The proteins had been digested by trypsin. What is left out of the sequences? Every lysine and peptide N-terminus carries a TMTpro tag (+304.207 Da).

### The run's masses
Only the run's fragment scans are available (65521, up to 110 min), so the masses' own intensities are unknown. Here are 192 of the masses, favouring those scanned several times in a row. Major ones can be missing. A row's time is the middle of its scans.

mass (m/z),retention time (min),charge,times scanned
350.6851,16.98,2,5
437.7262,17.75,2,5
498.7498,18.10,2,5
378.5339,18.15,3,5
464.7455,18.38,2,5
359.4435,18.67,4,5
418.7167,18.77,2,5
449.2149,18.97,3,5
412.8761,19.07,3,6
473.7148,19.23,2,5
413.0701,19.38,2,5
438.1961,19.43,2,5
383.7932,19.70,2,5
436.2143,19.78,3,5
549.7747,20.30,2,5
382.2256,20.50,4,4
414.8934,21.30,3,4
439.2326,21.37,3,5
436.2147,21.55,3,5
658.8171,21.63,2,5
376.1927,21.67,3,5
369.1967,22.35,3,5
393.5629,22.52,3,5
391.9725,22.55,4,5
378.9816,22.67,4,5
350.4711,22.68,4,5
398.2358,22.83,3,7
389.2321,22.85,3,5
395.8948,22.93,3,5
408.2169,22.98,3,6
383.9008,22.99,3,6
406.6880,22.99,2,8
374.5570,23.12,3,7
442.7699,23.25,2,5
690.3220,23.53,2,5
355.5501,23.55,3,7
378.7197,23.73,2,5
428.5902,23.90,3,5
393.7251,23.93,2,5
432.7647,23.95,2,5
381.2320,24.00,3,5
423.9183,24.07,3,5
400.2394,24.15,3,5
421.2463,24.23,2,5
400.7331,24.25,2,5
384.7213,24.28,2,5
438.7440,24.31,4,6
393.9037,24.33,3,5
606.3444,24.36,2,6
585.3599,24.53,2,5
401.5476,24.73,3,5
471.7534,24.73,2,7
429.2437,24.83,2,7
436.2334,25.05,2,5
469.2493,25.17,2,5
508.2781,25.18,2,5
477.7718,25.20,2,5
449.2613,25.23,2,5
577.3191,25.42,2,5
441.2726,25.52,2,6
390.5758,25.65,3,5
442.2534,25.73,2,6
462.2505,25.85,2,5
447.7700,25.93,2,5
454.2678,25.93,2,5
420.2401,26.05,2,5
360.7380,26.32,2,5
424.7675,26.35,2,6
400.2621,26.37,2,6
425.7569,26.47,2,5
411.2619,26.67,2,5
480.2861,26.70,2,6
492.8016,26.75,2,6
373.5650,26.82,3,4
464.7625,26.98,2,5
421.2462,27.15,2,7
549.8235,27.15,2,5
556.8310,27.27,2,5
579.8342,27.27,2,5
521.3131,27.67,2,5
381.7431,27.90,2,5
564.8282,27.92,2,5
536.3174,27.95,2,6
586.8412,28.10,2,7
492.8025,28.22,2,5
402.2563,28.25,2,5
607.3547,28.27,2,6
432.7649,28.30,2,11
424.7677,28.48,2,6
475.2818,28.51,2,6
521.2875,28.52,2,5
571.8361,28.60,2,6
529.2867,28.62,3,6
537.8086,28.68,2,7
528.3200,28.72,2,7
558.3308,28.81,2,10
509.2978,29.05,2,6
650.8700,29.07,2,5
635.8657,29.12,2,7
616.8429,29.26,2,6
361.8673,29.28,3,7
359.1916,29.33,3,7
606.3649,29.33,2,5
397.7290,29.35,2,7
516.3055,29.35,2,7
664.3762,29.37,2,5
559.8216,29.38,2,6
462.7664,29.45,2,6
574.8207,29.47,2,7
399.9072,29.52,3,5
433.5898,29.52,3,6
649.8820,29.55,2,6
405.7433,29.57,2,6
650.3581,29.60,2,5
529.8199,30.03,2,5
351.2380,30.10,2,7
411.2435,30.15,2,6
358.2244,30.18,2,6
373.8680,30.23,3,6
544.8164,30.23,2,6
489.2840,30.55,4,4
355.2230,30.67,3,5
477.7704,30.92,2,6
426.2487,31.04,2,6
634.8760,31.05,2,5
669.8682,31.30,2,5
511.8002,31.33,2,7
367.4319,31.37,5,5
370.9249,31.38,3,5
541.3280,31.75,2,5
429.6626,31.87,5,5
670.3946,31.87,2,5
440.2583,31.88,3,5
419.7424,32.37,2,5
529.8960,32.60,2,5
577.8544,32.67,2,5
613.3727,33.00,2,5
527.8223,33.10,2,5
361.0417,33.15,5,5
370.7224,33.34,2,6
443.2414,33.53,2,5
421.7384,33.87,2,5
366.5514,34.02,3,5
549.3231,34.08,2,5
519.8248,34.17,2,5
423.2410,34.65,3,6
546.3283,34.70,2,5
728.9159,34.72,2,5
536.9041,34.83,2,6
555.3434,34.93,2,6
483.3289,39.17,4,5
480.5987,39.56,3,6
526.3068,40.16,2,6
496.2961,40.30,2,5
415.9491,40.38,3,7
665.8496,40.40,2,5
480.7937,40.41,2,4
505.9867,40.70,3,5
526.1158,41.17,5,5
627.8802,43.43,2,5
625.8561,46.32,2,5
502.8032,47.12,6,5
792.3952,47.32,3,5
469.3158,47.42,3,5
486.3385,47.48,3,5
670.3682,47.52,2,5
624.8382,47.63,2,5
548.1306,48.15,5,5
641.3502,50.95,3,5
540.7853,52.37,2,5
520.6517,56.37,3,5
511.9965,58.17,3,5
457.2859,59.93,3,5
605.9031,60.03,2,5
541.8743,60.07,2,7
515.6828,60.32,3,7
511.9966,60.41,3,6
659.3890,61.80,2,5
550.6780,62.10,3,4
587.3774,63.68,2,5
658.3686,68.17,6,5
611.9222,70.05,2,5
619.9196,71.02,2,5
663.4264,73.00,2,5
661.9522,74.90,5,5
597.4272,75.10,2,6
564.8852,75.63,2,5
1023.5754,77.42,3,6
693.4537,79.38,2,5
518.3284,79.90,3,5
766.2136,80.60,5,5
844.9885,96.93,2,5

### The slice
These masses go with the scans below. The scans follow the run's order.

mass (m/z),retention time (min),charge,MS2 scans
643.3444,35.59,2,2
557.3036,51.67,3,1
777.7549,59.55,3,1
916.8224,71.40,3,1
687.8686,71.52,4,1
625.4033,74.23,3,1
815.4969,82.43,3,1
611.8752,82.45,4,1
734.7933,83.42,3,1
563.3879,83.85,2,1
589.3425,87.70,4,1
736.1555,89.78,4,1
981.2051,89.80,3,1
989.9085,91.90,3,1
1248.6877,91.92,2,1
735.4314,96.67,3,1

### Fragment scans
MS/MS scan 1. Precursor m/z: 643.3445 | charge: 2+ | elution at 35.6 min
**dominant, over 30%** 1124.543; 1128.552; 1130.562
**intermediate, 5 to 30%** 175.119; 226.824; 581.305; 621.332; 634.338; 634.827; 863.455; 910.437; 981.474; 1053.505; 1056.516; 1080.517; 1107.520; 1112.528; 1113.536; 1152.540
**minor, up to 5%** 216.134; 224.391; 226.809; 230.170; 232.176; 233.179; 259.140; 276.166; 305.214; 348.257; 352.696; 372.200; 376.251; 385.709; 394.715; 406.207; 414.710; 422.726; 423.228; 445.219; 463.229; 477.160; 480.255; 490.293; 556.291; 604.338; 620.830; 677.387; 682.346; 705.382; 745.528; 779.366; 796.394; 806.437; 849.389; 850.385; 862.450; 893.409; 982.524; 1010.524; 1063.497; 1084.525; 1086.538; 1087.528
Interpreted peaks: 175.119: y_1, 276.166: y_2, 423.228: y_3, 480.255: y_4, 581.305: y_5, 682.346: y_6, 796.394: y_7, 910.437: y_8, 376.251: b_1, 490.293: b_2, 604.338: b_3, 705.382: b_4, 806.437: b_5, 863.455: b_6, 1010.524: b_7, 259.140: y_2-NH3, 406.207: y_3-NH3, 463.229: y_4-NH3, 779.366: y_7-NH3, 893.409: y_8-NH3, 348.257: a_1, 677.387: a_4, 982.524: a_7, 634.338: precursor-H2O^2, 634.827: precursor-NH3^2, 305.214: cleaved tag
Assignment: ANNTTGFTR (confidence 0.99)

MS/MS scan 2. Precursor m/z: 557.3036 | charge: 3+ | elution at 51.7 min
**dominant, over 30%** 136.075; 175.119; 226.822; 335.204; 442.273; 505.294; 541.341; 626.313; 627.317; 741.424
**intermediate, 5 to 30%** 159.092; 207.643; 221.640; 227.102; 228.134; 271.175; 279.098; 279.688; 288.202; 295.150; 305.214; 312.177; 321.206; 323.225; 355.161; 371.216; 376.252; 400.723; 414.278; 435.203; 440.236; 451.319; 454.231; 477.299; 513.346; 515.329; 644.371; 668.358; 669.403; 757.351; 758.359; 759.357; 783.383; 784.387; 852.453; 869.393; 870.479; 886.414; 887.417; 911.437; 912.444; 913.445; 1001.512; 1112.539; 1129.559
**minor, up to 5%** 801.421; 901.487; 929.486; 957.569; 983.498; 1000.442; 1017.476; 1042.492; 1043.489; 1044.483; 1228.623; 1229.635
Interpreted peaks: 175.119: y_1, 288.202: y_2, 515.329: y_4, 644.371: y_5, 741.424: y_6, 371.216: y_6^2, 1001.512: y_8, 1129.559: y_9, 1228.623: y_10, 442.273: b_1, 221.640: b_1^2, 541.341: b_2, 271.175: b_2^2, 669.403: b_3, 335.204: b_3^2, 400.723: b_4^2, 929.486: b_5, 852.453: y_7-H2O, 983.498: y_8-H2O, 1112.539: y_9-NH3, 414.278: a_1, 513.346: a_2, 901.487: a_5, 227.102: EP internal, 228.134: VQ internal, 355.161: PEQ internal, 454.231: PEQV internal, 305.214: cleaved tag
Assignment: HVQMEPEQVLR (confidence 0.99)
Further peaks fit a co-eluting peptide: AEYDQMWQHR, charge 3, m/z 556.60; its peaks: 312.177: y_2, 440.236: y_3, 505.294: b_2, 626.313: y_4, 668.358: b_3, 757.351: y_5, 783.383: b_4, 911.437: b_5, 1000.442: y_7

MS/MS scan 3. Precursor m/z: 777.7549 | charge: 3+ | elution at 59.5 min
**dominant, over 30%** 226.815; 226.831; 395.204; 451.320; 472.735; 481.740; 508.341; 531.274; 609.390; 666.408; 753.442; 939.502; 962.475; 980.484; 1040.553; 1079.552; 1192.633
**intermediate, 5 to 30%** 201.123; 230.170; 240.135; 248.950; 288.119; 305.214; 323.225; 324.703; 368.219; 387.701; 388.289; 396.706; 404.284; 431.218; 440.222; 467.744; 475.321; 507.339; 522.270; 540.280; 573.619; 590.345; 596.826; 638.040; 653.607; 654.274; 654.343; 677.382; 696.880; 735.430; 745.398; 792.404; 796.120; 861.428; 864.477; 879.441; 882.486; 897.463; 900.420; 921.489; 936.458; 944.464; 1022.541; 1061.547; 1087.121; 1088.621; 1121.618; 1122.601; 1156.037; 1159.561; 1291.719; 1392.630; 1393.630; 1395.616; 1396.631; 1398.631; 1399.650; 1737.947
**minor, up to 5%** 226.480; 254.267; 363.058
Interpreted peaks: 451.320: y_1, 508.341: y_2, 609.390: y_3, 666.408: y_4, 753.442: y_5, 882.486: y_6, 939.502: y_7, 1040.553: y_8, 404.284: b_1, 475.321: b_2, 590.345: b_3, 677.382: b_4, 792.404: b_5, 879.441: b_6, 980.484: b_7, 1079.552: b_8, 1192.633: b_9, 1291.719: b_10, 324.703: y_4-H2O^2, 735.430: y_5-H2O, 368.219: y_5-H2O^2, 864.477: y_6-H2O, 921.489: y_7-H2O, 1022.541: y_8-H2O, 1121.618: y_9-H2O, 1122.601: y_9-NH3, 861.428: b_6-H2O, 962.475: b_7-H2O, 1061.547: b_8-H2O, 201.123: TV internal, 288.119: TGE internal, 305.214: cleaved tag
Assignment: VADSDSTVLVTGESGTGK (confidence 0.99)
Further peaks fit a co-eluting peptide: YADVGSFDYGR, charge 2, m/z 777.38; its peaks: 395.204: y_3, 654.343: b_3, 897.463: b_6, 900.420: y_8, 1159.561: b_8

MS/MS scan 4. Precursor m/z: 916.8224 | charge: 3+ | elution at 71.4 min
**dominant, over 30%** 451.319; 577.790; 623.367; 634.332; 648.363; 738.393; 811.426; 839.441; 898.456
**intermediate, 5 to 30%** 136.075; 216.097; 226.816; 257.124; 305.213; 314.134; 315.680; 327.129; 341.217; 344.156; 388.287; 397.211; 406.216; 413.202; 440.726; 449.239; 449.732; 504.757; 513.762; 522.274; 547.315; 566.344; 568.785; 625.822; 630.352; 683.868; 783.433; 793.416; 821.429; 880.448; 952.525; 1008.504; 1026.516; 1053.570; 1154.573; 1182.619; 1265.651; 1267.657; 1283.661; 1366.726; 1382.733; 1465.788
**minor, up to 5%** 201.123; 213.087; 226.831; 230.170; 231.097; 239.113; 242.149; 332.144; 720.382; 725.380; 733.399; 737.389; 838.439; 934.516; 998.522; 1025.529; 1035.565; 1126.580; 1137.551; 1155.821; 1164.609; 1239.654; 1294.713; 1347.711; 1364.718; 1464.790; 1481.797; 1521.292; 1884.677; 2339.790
Interpreted peaks: 451.319: y_1, 566.344: y_2, 623.367: y_3, 738.393: y_4, 839.441: y_5, 952.525: y_6, 1053.570: y_7, 1182.619: y_8, 1283.661: y_9, 1382.733: y_10, 1481.797: y_11, 547.315: b_3, 648.363: b_4, 811.426: b_5, 898.456: b_6, 1026.516: b_7, 1154.573: b_8, 1267.657: b_9, 1366.726: b_10, 1465.788: b_11, 720.382: y_4-H2O, 821.429: y_5-H2O, 934.516: y_6-H2O, 1035.565: y_7-H2O, 1164.609: y_8-H2O, 1265.651: y_9-H2O, 1364.718: y_10-H2O, 630.352: b_4-H2O, 793.416: b_5-H2O, 880.448: b_6-H2O, 1008.504: b_7-H2O, 1137.551: b_8-NH3, 783.433: a_5, 998.522: a_7, 1126.580: a_8, 1239.654: a_9, 201.123: VT internal, 213.087: TE-H2O internal, 216.097: SQ internal, 231.097: TE internal, 242.149: QL internal, 257.124: QQ internal, 314.134: TET-H2O internal, 332.144: TET internal, 341.217: QLV internal, 344.156: SQQ internal, 136.075: Y immonium, 305.213: cleaved tag
Assignment: GGQTYSQQLVVTETLTDGDK (confidence 0.99)

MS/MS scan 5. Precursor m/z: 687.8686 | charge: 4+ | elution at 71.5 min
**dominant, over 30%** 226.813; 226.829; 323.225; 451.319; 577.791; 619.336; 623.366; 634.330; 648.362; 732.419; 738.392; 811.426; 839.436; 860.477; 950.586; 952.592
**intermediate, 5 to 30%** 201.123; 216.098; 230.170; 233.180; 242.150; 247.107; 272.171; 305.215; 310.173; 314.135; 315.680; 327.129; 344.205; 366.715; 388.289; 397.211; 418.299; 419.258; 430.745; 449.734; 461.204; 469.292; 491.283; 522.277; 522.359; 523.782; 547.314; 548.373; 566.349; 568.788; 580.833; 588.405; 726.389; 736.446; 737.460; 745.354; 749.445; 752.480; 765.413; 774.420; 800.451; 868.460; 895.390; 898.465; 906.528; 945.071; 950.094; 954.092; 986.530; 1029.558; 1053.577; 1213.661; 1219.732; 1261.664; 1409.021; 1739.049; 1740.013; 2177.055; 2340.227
The same neutral mass as scan 4, in a different charge state and at about the same time. Recurring here: scan 4's b_5, b_6, y_1, y_2, y_3, y_4, y_5 and y_7.
Interpreted peaks: 451.319: y_1, 566.349: y_2, 623.366: y_3, 738.392: y_4, 839.436: y_5, 1053.577: y_7, 419.258: b_2, 547.314: b_3, 648.362: b_4, 811.426: b_5, 898.465: b_6, 305.215: cleaved tag
Assignment: GGQTYSQQLVVTETLTDGDK (confidence 0.99)

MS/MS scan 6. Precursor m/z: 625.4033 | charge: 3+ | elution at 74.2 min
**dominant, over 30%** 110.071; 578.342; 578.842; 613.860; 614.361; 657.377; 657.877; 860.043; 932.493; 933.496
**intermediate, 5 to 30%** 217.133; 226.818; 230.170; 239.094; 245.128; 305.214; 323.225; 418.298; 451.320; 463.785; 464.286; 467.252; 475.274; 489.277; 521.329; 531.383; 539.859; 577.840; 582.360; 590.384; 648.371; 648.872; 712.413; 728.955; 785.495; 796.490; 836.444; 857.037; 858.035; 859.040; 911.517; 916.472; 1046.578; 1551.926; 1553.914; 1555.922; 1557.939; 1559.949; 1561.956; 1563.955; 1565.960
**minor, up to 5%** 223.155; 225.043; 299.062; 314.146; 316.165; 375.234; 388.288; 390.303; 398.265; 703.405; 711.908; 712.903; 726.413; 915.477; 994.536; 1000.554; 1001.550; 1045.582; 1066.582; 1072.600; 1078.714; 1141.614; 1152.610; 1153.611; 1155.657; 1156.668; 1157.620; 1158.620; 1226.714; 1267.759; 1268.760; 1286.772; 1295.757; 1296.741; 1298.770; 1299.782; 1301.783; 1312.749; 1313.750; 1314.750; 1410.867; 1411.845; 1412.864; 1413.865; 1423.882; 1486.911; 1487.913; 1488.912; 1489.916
Interpreted peaks: 451.320: y_1, 582.360: y_2, 796.490: y_4, 911.517: y_5, 728.955: y_7^2, 418.298: b_1, 531.383: b_2, 1078.714: b_4, 539.859: b_4^2, 590.384: b_5^2, 1423.882: b_7, 390.303: a_1, 305.214: cleaved tag
Assignment: LLKDTLMK (confidence 0.90)

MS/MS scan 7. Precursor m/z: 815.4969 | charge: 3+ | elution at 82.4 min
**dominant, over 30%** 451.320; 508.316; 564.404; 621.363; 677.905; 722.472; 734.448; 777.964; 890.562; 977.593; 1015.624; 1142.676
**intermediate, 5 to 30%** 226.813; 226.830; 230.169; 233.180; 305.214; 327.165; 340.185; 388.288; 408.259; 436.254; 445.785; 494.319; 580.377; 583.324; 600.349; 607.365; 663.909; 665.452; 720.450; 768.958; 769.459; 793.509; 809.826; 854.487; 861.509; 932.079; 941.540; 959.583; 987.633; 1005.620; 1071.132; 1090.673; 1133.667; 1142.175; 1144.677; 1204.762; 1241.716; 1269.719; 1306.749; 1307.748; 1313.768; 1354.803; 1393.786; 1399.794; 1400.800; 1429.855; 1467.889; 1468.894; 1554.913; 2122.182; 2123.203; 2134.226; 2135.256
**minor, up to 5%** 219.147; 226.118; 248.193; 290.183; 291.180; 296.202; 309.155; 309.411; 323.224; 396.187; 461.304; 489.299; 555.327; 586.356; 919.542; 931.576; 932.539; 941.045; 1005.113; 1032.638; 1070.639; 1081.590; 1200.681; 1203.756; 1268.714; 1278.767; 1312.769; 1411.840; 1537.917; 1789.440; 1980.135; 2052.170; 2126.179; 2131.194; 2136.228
Interpreted peaks: 451.320: y_1, 564.404: y_2, 665.452: y_3, 722.472: y_4, 793.509: y_5, 890.562: y_6, 445.785: y_6^2, 977.593: y_7, 489.299: y_7^2, 1090.673: y_8, 1203.756: y_9, 1429.855: y_11, 931.576: y_12^2, 1005.113: y_13^2, 436.254: b_1, 583.324: b_2, 1015.624: b_3, 508.316: b_3^2, 1241.716: b_5, 621.363: b_5^2, 1354.803: b_6, 677.905: b_6^2, 1467.889: b_7, 734.448: b_7^2, 1554.913: b_8, 777.964: b_8^2, 941.045: b_12^2, 959.583: y_7-H2O, 1411.840: y_11-H2O, 768.958: b_8-H2O^2, 408.259: a_1, 555.327: a_2, 987.633: a_3, 809.826: precursor-NH3^3, 226.118: PAG internal, 327.165: PAGT internal, 340.185: PEL internal, 580.377: FK internal, 305.214: cleaved tag, 769.459: b_8-H2O^2 M+1, 932.079: y_12^2 M+1, 1005.620: y_13^2 M+1, 1204.762: y_9 M+1, 1468.894: b_7 M+1
Assignment: MFKPELLSPAGTLK (confidence 0.99)

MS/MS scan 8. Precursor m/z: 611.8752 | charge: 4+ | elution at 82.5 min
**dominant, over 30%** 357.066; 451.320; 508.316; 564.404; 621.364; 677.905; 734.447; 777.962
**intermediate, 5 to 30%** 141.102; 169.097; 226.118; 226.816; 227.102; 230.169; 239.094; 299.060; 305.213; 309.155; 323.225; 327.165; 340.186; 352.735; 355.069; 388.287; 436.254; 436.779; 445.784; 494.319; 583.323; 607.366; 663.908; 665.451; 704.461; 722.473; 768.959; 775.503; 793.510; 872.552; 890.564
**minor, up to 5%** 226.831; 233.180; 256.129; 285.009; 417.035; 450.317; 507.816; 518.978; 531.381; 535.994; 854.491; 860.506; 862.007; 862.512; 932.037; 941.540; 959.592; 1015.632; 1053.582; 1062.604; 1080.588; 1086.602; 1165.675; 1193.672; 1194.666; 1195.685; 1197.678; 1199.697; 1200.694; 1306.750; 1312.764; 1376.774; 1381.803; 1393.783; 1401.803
The same neutral mass as scan 7, in a different charge state and at about the same time. Recurring here: that scan's b_8^2, y_1, y_2, y_3, y_4, y_5, y_6 and y_6^2.
Interpreted peaks: 451.320: y_1, 564.404: y_2, 665.451: y_3, 722.473: y_4, 793.510: y_5, 890.564: y_6, 445.784: y_6^2, 436.254: b_1, 583.323: b_2, 1015.632: b_3, 508.316: b_3^2, 621.364: b_5^2, 677.905: b_6^2, 734.447: b_7^2, 777.962: b_8^2, 862.007: b_10^2, 704.461: y_4-H2O, 352.735: y_4-H2O^2, 775.503: y_5-H2O, 872.552: y_6-H2O, 436.779: y_6-H2O^2, 959.592: y_7-H2O, 768.959: b_8-H2O^2, 932.037: b_12-H2O^2, 607.366: precursor-H2O^4, 141.102: PA-CO internal, 169.097: PA internal, 226.118: PAG internal, 227.102: PE internal, 256.129: SPA internal, 327.165: PAGT internal, 340.186: PEL internal, 305.213: cleaved tag, 862.512: b_10^2 M+1
Assignment: MFKPELLSPAGTLK (confidence 0.99)

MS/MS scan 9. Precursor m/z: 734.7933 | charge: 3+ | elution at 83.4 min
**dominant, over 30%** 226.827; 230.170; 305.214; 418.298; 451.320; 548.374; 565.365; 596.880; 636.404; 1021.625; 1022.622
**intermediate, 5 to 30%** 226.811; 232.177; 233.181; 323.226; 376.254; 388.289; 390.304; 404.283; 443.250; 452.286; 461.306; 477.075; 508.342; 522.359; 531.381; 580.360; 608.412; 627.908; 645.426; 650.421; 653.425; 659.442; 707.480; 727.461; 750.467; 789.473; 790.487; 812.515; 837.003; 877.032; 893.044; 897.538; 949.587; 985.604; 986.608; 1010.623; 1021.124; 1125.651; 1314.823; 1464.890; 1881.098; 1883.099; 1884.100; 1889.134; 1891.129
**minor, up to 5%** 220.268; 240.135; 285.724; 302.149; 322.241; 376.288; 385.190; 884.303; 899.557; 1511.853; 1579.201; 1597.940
Interpreted peaks: 451.320: y_1, 580.360: y_2, 750.467: y_4, 897.538: y_5, 1010.623: y_6, 1125.651: y_7, 893.044: y_10^2, 418.298: b_1, 531.381: b_2, 645.426: b_3, 596.880: b_5^2, 653.425: b_6^2, 390.304: a_1, 305.214: cleaved tag
Assignment: LLNKDLFGIEK (confidence 0.99)

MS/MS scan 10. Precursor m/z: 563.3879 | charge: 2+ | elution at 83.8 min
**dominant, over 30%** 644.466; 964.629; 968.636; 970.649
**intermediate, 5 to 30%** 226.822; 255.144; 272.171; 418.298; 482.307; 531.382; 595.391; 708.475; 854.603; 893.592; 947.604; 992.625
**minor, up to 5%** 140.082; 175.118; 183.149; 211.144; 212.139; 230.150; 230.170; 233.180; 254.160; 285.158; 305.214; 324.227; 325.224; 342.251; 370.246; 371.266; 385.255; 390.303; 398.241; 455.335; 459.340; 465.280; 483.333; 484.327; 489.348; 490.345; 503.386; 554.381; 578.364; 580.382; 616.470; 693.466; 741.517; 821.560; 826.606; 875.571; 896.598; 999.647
Interpreted peaks: 175.118: y_1, 272.171: y_2, 385.255: y_3, 482.307: y_4, 595.391: y_5, 708.475: y_6, 418.298: b_1, 531.382: b_2, 644.466: b_3, 741.517: b_4, 854.603: b_5, 254.160: y_2-H2O, 255.144: y_2-NH3, 465.280: y_4-NH3, 578.364: y_5-NH3, 390.303: a_1, 503.386: a_2, 616.470: a_3, 826.606: a_5, 554.381: precursor-H2O^2, 324.227: LLP internal, 305.214: cleaved tag
Assignment: LLLPIPR (confidence 0.99)

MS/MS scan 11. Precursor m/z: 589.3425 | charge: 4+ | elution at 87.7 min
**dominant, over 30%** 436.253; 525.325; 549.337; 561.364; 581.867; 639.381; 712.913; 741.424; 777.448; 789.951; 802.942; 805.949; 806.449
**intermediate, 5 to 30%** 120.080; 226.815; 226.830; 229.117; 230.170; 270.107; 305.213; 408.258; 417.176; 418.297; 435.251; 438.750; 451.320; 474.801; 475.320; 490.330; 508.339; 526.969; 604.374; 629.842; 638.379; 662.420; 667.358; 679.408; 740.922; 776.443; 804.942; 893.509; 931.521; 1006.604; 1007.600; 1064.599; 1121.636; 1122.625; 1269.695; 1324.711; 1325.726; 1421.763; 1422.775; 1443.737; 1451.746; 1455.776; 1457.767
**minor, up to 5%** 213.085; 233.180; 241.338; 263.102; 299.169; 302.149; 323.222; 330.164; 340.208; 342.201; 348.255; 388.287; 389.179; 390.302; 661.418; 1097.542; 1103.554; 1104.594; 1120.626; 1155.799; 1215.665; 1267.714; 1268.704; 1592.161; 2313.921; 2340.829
Interpreted peaks: 451.320: y_1, 679.408: y_3, 340.208: y_3^2, 474.801: y_5^2, 525.325: y_6^2, 581.867: y_7^2, 436.253: b_1, 549.337: b_2, 662.420: b_3, 777.448: b_4, 931.521: b_6, 408.258: a_1, 270.107: DPG internal, 302.149: PGF internal, 342.201: ILD internal, 417.176: DPGF internal, 120.080: F immonium, 305.213: cleaved tag
Assignment: MILDPGFNLTLRPMK (confidence 0.98)

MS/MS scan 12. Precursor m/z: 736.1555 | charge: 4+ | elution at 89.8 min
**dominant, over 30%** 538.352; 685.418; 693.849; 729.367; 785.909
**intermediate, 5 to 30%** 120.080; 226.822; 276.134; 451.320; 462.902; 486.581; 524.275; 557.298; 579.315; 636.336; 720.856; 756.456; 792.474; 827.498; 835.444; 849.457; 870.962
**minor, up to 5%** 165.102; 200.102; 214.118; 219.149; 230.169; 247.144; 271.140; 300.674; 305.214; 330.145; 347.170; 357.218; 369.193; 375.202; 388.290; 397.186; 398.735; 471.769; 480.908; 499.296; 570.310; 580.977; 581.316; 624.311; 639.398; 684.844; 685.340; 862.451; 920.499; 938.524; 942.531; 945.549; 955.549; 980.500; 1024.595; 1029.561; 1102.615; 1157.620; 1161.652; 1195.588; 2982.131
Interpreted peaks: 451.320: y_1, 538.352: y_2, 685.418: y_3, 756.456: y_4, 827.498: y_5, 955.549: y_6, 1102.615: y_7, 499.296: b_2, 300.674: b_3^2, 357.218: b_4^2, 942.531: b_6, 471.769: b_6^2, 1029.561: b_7, 1157.620: b_8, 579.315: b_8^2, 636.336: b_9^2, 693.849: b_10^2, 729.367: b_11^2, 785.909: b_12^2, 835.444: b_13^2, 870.962: b_14^2, 920.499: b_15^2, 938.524: y_6-NH3, 398.735: b_5-H2O^2, 570.310: b_8-H2O^2, 684.844: b_10-H2O^2, 685.340: b_10-NH3^2, 720.856: b_11-NH3^2, 862.451: b_14-NH3^2, 200.102: QA internal, 219.149: VF-CO internal, 247.144: VF internal, 271.140: QAA internal, 276.134: FQ internal, 347.170: FQA internal, 375.202: VFQ internal, 120.080: F immonium, 305.214: cleaved tag
Assignment: GHTLTQSQNDALVAVFQAAFSK (confidence 0.99)

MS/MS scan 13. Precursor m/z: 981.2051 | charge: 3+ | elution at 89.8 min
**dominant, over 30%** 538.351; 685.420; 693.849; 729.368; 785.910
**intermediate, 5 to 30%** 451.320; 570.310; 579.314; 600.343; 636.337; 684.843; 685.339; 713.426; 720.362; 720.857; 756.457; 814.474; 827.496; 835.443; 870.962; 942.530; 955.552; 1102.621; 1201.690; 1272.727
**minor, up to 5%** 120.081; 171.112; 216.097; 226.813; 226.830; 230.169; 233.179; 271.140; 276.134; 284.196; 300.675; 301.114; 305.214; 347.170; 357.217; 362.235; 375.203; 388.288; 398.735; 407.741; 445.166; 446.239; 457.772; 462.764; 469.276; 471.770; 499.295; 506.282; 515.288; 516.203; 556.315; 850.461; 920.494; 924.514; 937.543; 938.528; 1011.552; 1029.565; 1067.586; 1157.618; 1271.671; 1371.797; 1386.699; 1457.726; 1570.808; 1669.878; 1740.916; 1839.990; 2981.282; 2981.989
Same neutral mass as scan 12, at another charge and at about the same time. The peaks in common include that scan's b_15^2, y_1, y_2, y_3, y_4, y_5, y_6 and y_7.
Interpreted peaks: 451.320: y_1, 538.351: y_2, 685.420: y_3, 756.457: y_4, 827.496: y_5, 955.552: y_6, 1102.621: y_7, 1201.690: y_8, 1272.727: y_9, 1371.797: y_10, 362.235: b_1, 499.295: b_2, 600.343: b_3, 300.675: b_3^2, 713.426: b_4, 357.217: b_4^2, 814.474: b_5, 407.741: b_5^2, 942.530: b_6, 471.770: b_6^2, 1029.565: b_7, 515.288: b_7^2, 1157.618: b_8, 579.314: b_8^2, 1271.671: b_9, 636.337: b_9^2, 1386.699: b_10, 693.849: b_10^2, 1457.726: b_11, 729.368: b_11^2, 1570.808: b_12, 785.910: b_12^2, 1669.878: b_13, 835.443: b_13^2, 1740.916: b_14, 870.962: b_14^2, 1839.990: b_15, 920.494: b_15^2, 937.543: y_6-H2O, 938.528: y_6-NH3, 469.276: y_6-H2O^2, 398.735: b_5-H2O^2, 924.514: b_6-H2O, 462.764: b_6-H2O^2, 1011.552: b_7-H2O, 506.282: b_7-H2O^2, 570.310: b_8-H2O^2, 684.843: b_10-H2O^2, 685.339: b_10-NH3^2, 720.362: b_11-H2O^2, 720.857: b_11-NH3^2, 171.112: VA internal, 216.097: QS internal, 271.140: QAA internal, 276.134: FQ internal, 284.196: ALV internal, 301.114: NDA internal, 347.170: FQA internal, 375.203: VFQ internal, 445.166: SQND internal, 446.239: AVFQ internal, 120.081: F immonium, 305.214: cleaved tag
Assignment: GHTLTQSQNDALVAVFQAAFSK (confidence 0.99)

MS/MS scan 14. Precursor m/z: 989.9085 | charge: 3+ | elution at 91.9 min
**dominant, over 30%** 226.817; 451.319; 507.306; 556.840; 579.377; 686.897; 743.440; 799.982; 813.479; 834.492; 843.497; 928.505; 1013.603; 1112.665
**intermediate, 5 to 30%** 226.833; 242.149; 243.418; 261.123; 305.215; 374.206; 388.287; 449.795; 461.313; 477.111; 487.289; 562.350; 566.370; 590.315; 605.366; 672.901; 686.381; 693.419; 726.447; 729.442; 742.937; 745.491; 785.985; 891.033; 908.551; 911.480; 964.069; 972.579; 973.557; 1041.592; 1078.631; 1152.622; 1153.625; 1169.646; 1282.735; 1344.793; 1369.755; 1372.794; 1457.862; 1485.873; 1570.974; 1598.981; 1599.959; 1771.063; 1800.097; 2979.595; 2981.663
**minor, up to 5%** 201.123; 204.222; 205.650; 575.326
Interpreted peaks: 451.319: y_1, 579.377: y_2, 726.447: y_3, 813.479: y_4, 928.505: y_5, 1041.592: y_6, 1169.646: y_7, 1282.735: y_8, 1369.755: y_9, 461.313: b_1, 449.795: b_5^2, 1013.603: b_6, 507.306: b_6^2, 1112.665: b_7, 556.840: b_7^2, 605.366: b_8^2, 1372.794: b_9, 686.897: b_9^2, 1485.873: b_10, 743.440: b_10^2, 799.982: b_11^2, 843.497: b_12^2, 964.069: b_14^2, 562.350: y_2-NH3, 911.480: y_5-NH3, 1152.622: y_7-NH3, 834.492: b_12-H2O^2, 891.033: b_13-H2O^2, 1344.793: a_9, 201.123: LS internal, 242.149: IQ internal, 261.123: PY internal, 374.206: PYL internal, 487.289: PYLL internal, 305.215: cleaved tag, 1153.625: y_7-NH3 M+1
Assignment: RPQVLDVPYLLSIQLDSFQK (confidence 0.99)

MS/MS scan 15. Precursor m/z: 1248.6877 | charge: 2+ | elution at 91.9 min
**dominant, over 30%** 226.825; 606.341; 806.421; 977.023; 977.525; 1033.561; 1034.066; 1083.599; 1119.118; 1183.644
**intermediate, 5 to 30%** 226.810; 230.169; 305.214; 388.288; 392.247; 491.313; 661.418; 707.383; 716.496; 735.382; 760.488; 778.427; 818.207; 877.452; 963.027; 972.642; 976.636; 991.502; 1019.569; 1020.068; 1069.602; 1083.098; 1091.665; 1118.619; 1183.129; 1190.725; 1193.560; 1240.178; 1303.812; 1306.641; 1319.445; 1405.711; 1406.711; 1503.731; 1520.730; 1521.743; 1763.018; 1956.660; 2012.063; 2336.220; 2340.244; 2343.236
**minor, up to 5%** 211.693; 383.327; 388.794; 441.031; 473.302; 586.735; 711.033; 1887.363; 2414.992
Interpreted peaks: 976.636: y_6, 1091.665: y_7, 1190.725: y_8, 1303.812: y_9, 392.247: b_1, 491.313: b_2, 606.341: b_3, 735.382: b_4, 806.421: b_5, 877.452: b_6, 991.502: b_7, 1193.560: b_9, 1306.641: b_10, 1405.711: b_11, 1520.730: b_12, 977.023: b_13^2, 1033.561: b_14^2, 1083.098: b_15^2, 1118.619: b_16^2, 1183.129: b_17^2, 473.302: b_2-H2O, 707.383: a_4, 778.427: a_5, 1240.178: precursor-NH3^2, 661.418: DKL internal, 716.496: KLVA internal, 760.488: IVDK internal, 305.214: cleaved tag, 977.525: b_13^2 M+1, 1034.066: b_14^2 M+1, 1119.118: b_16^2 M+1, 1406.711: b_11 M+1, 1521.743: b_12 M+1
Assignment: SVDEAANSDIVDKLVAEL (confidence 0.99)

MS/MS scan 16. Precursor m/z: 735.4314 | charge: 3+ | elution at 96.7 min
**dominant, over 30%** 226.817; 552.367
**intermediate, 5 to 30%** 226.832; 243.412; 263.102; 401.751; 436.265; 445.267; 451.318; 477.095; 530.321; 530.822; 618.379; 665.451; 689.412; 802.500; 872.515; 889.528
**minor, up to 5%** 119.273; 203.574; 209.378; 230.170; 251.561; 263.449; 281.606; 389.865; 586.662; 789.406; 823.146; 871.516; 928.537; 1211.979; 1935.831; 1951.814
Interpreted peaks: 451.318: y_1, 552.367: y_2, 665.451: y_3, 618.379: b_3, 689.412: b_4, 802.500: b_5, 889.528: b_6, 871.516: b_6-H2O
Assignment: ALEALSLGAFDFITK (confidence 0.99)

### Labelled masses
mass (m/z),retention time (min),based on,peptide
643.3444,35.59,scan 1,ANNTTGFTR
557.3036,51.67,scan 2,HVQMEPEQVLR
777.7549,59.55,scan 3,VADSDSTVLVTGESGTGK
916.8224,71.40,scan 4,GGQTYSQQLVVTETLTDGDK
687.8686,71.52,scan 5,GGQTYSQQLVVTETLTDGDK
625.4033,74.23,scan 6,LLKDTLMK
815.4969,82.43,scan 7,MFKPELLSPAGTLK
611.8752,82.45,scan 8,MFKPELLSPAGTLK
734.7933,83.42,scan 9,LLNKDLFGIEK
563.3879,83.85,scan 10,LLLPIPR
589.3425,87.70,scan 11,MILDPGFNLTLRPMK
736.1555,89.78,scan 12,GHTLTQSQNDALVAVFQAAFSK
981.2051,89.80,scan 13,GHTLTQSQNDALVAVFQAAFSK
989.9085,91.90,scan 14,RPQVLDVPYLLSIQLDSFQK
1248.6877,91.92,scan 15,SVDEAANSDIVDKLVAEL
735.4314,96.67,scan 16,ALEALSLGAFDFITK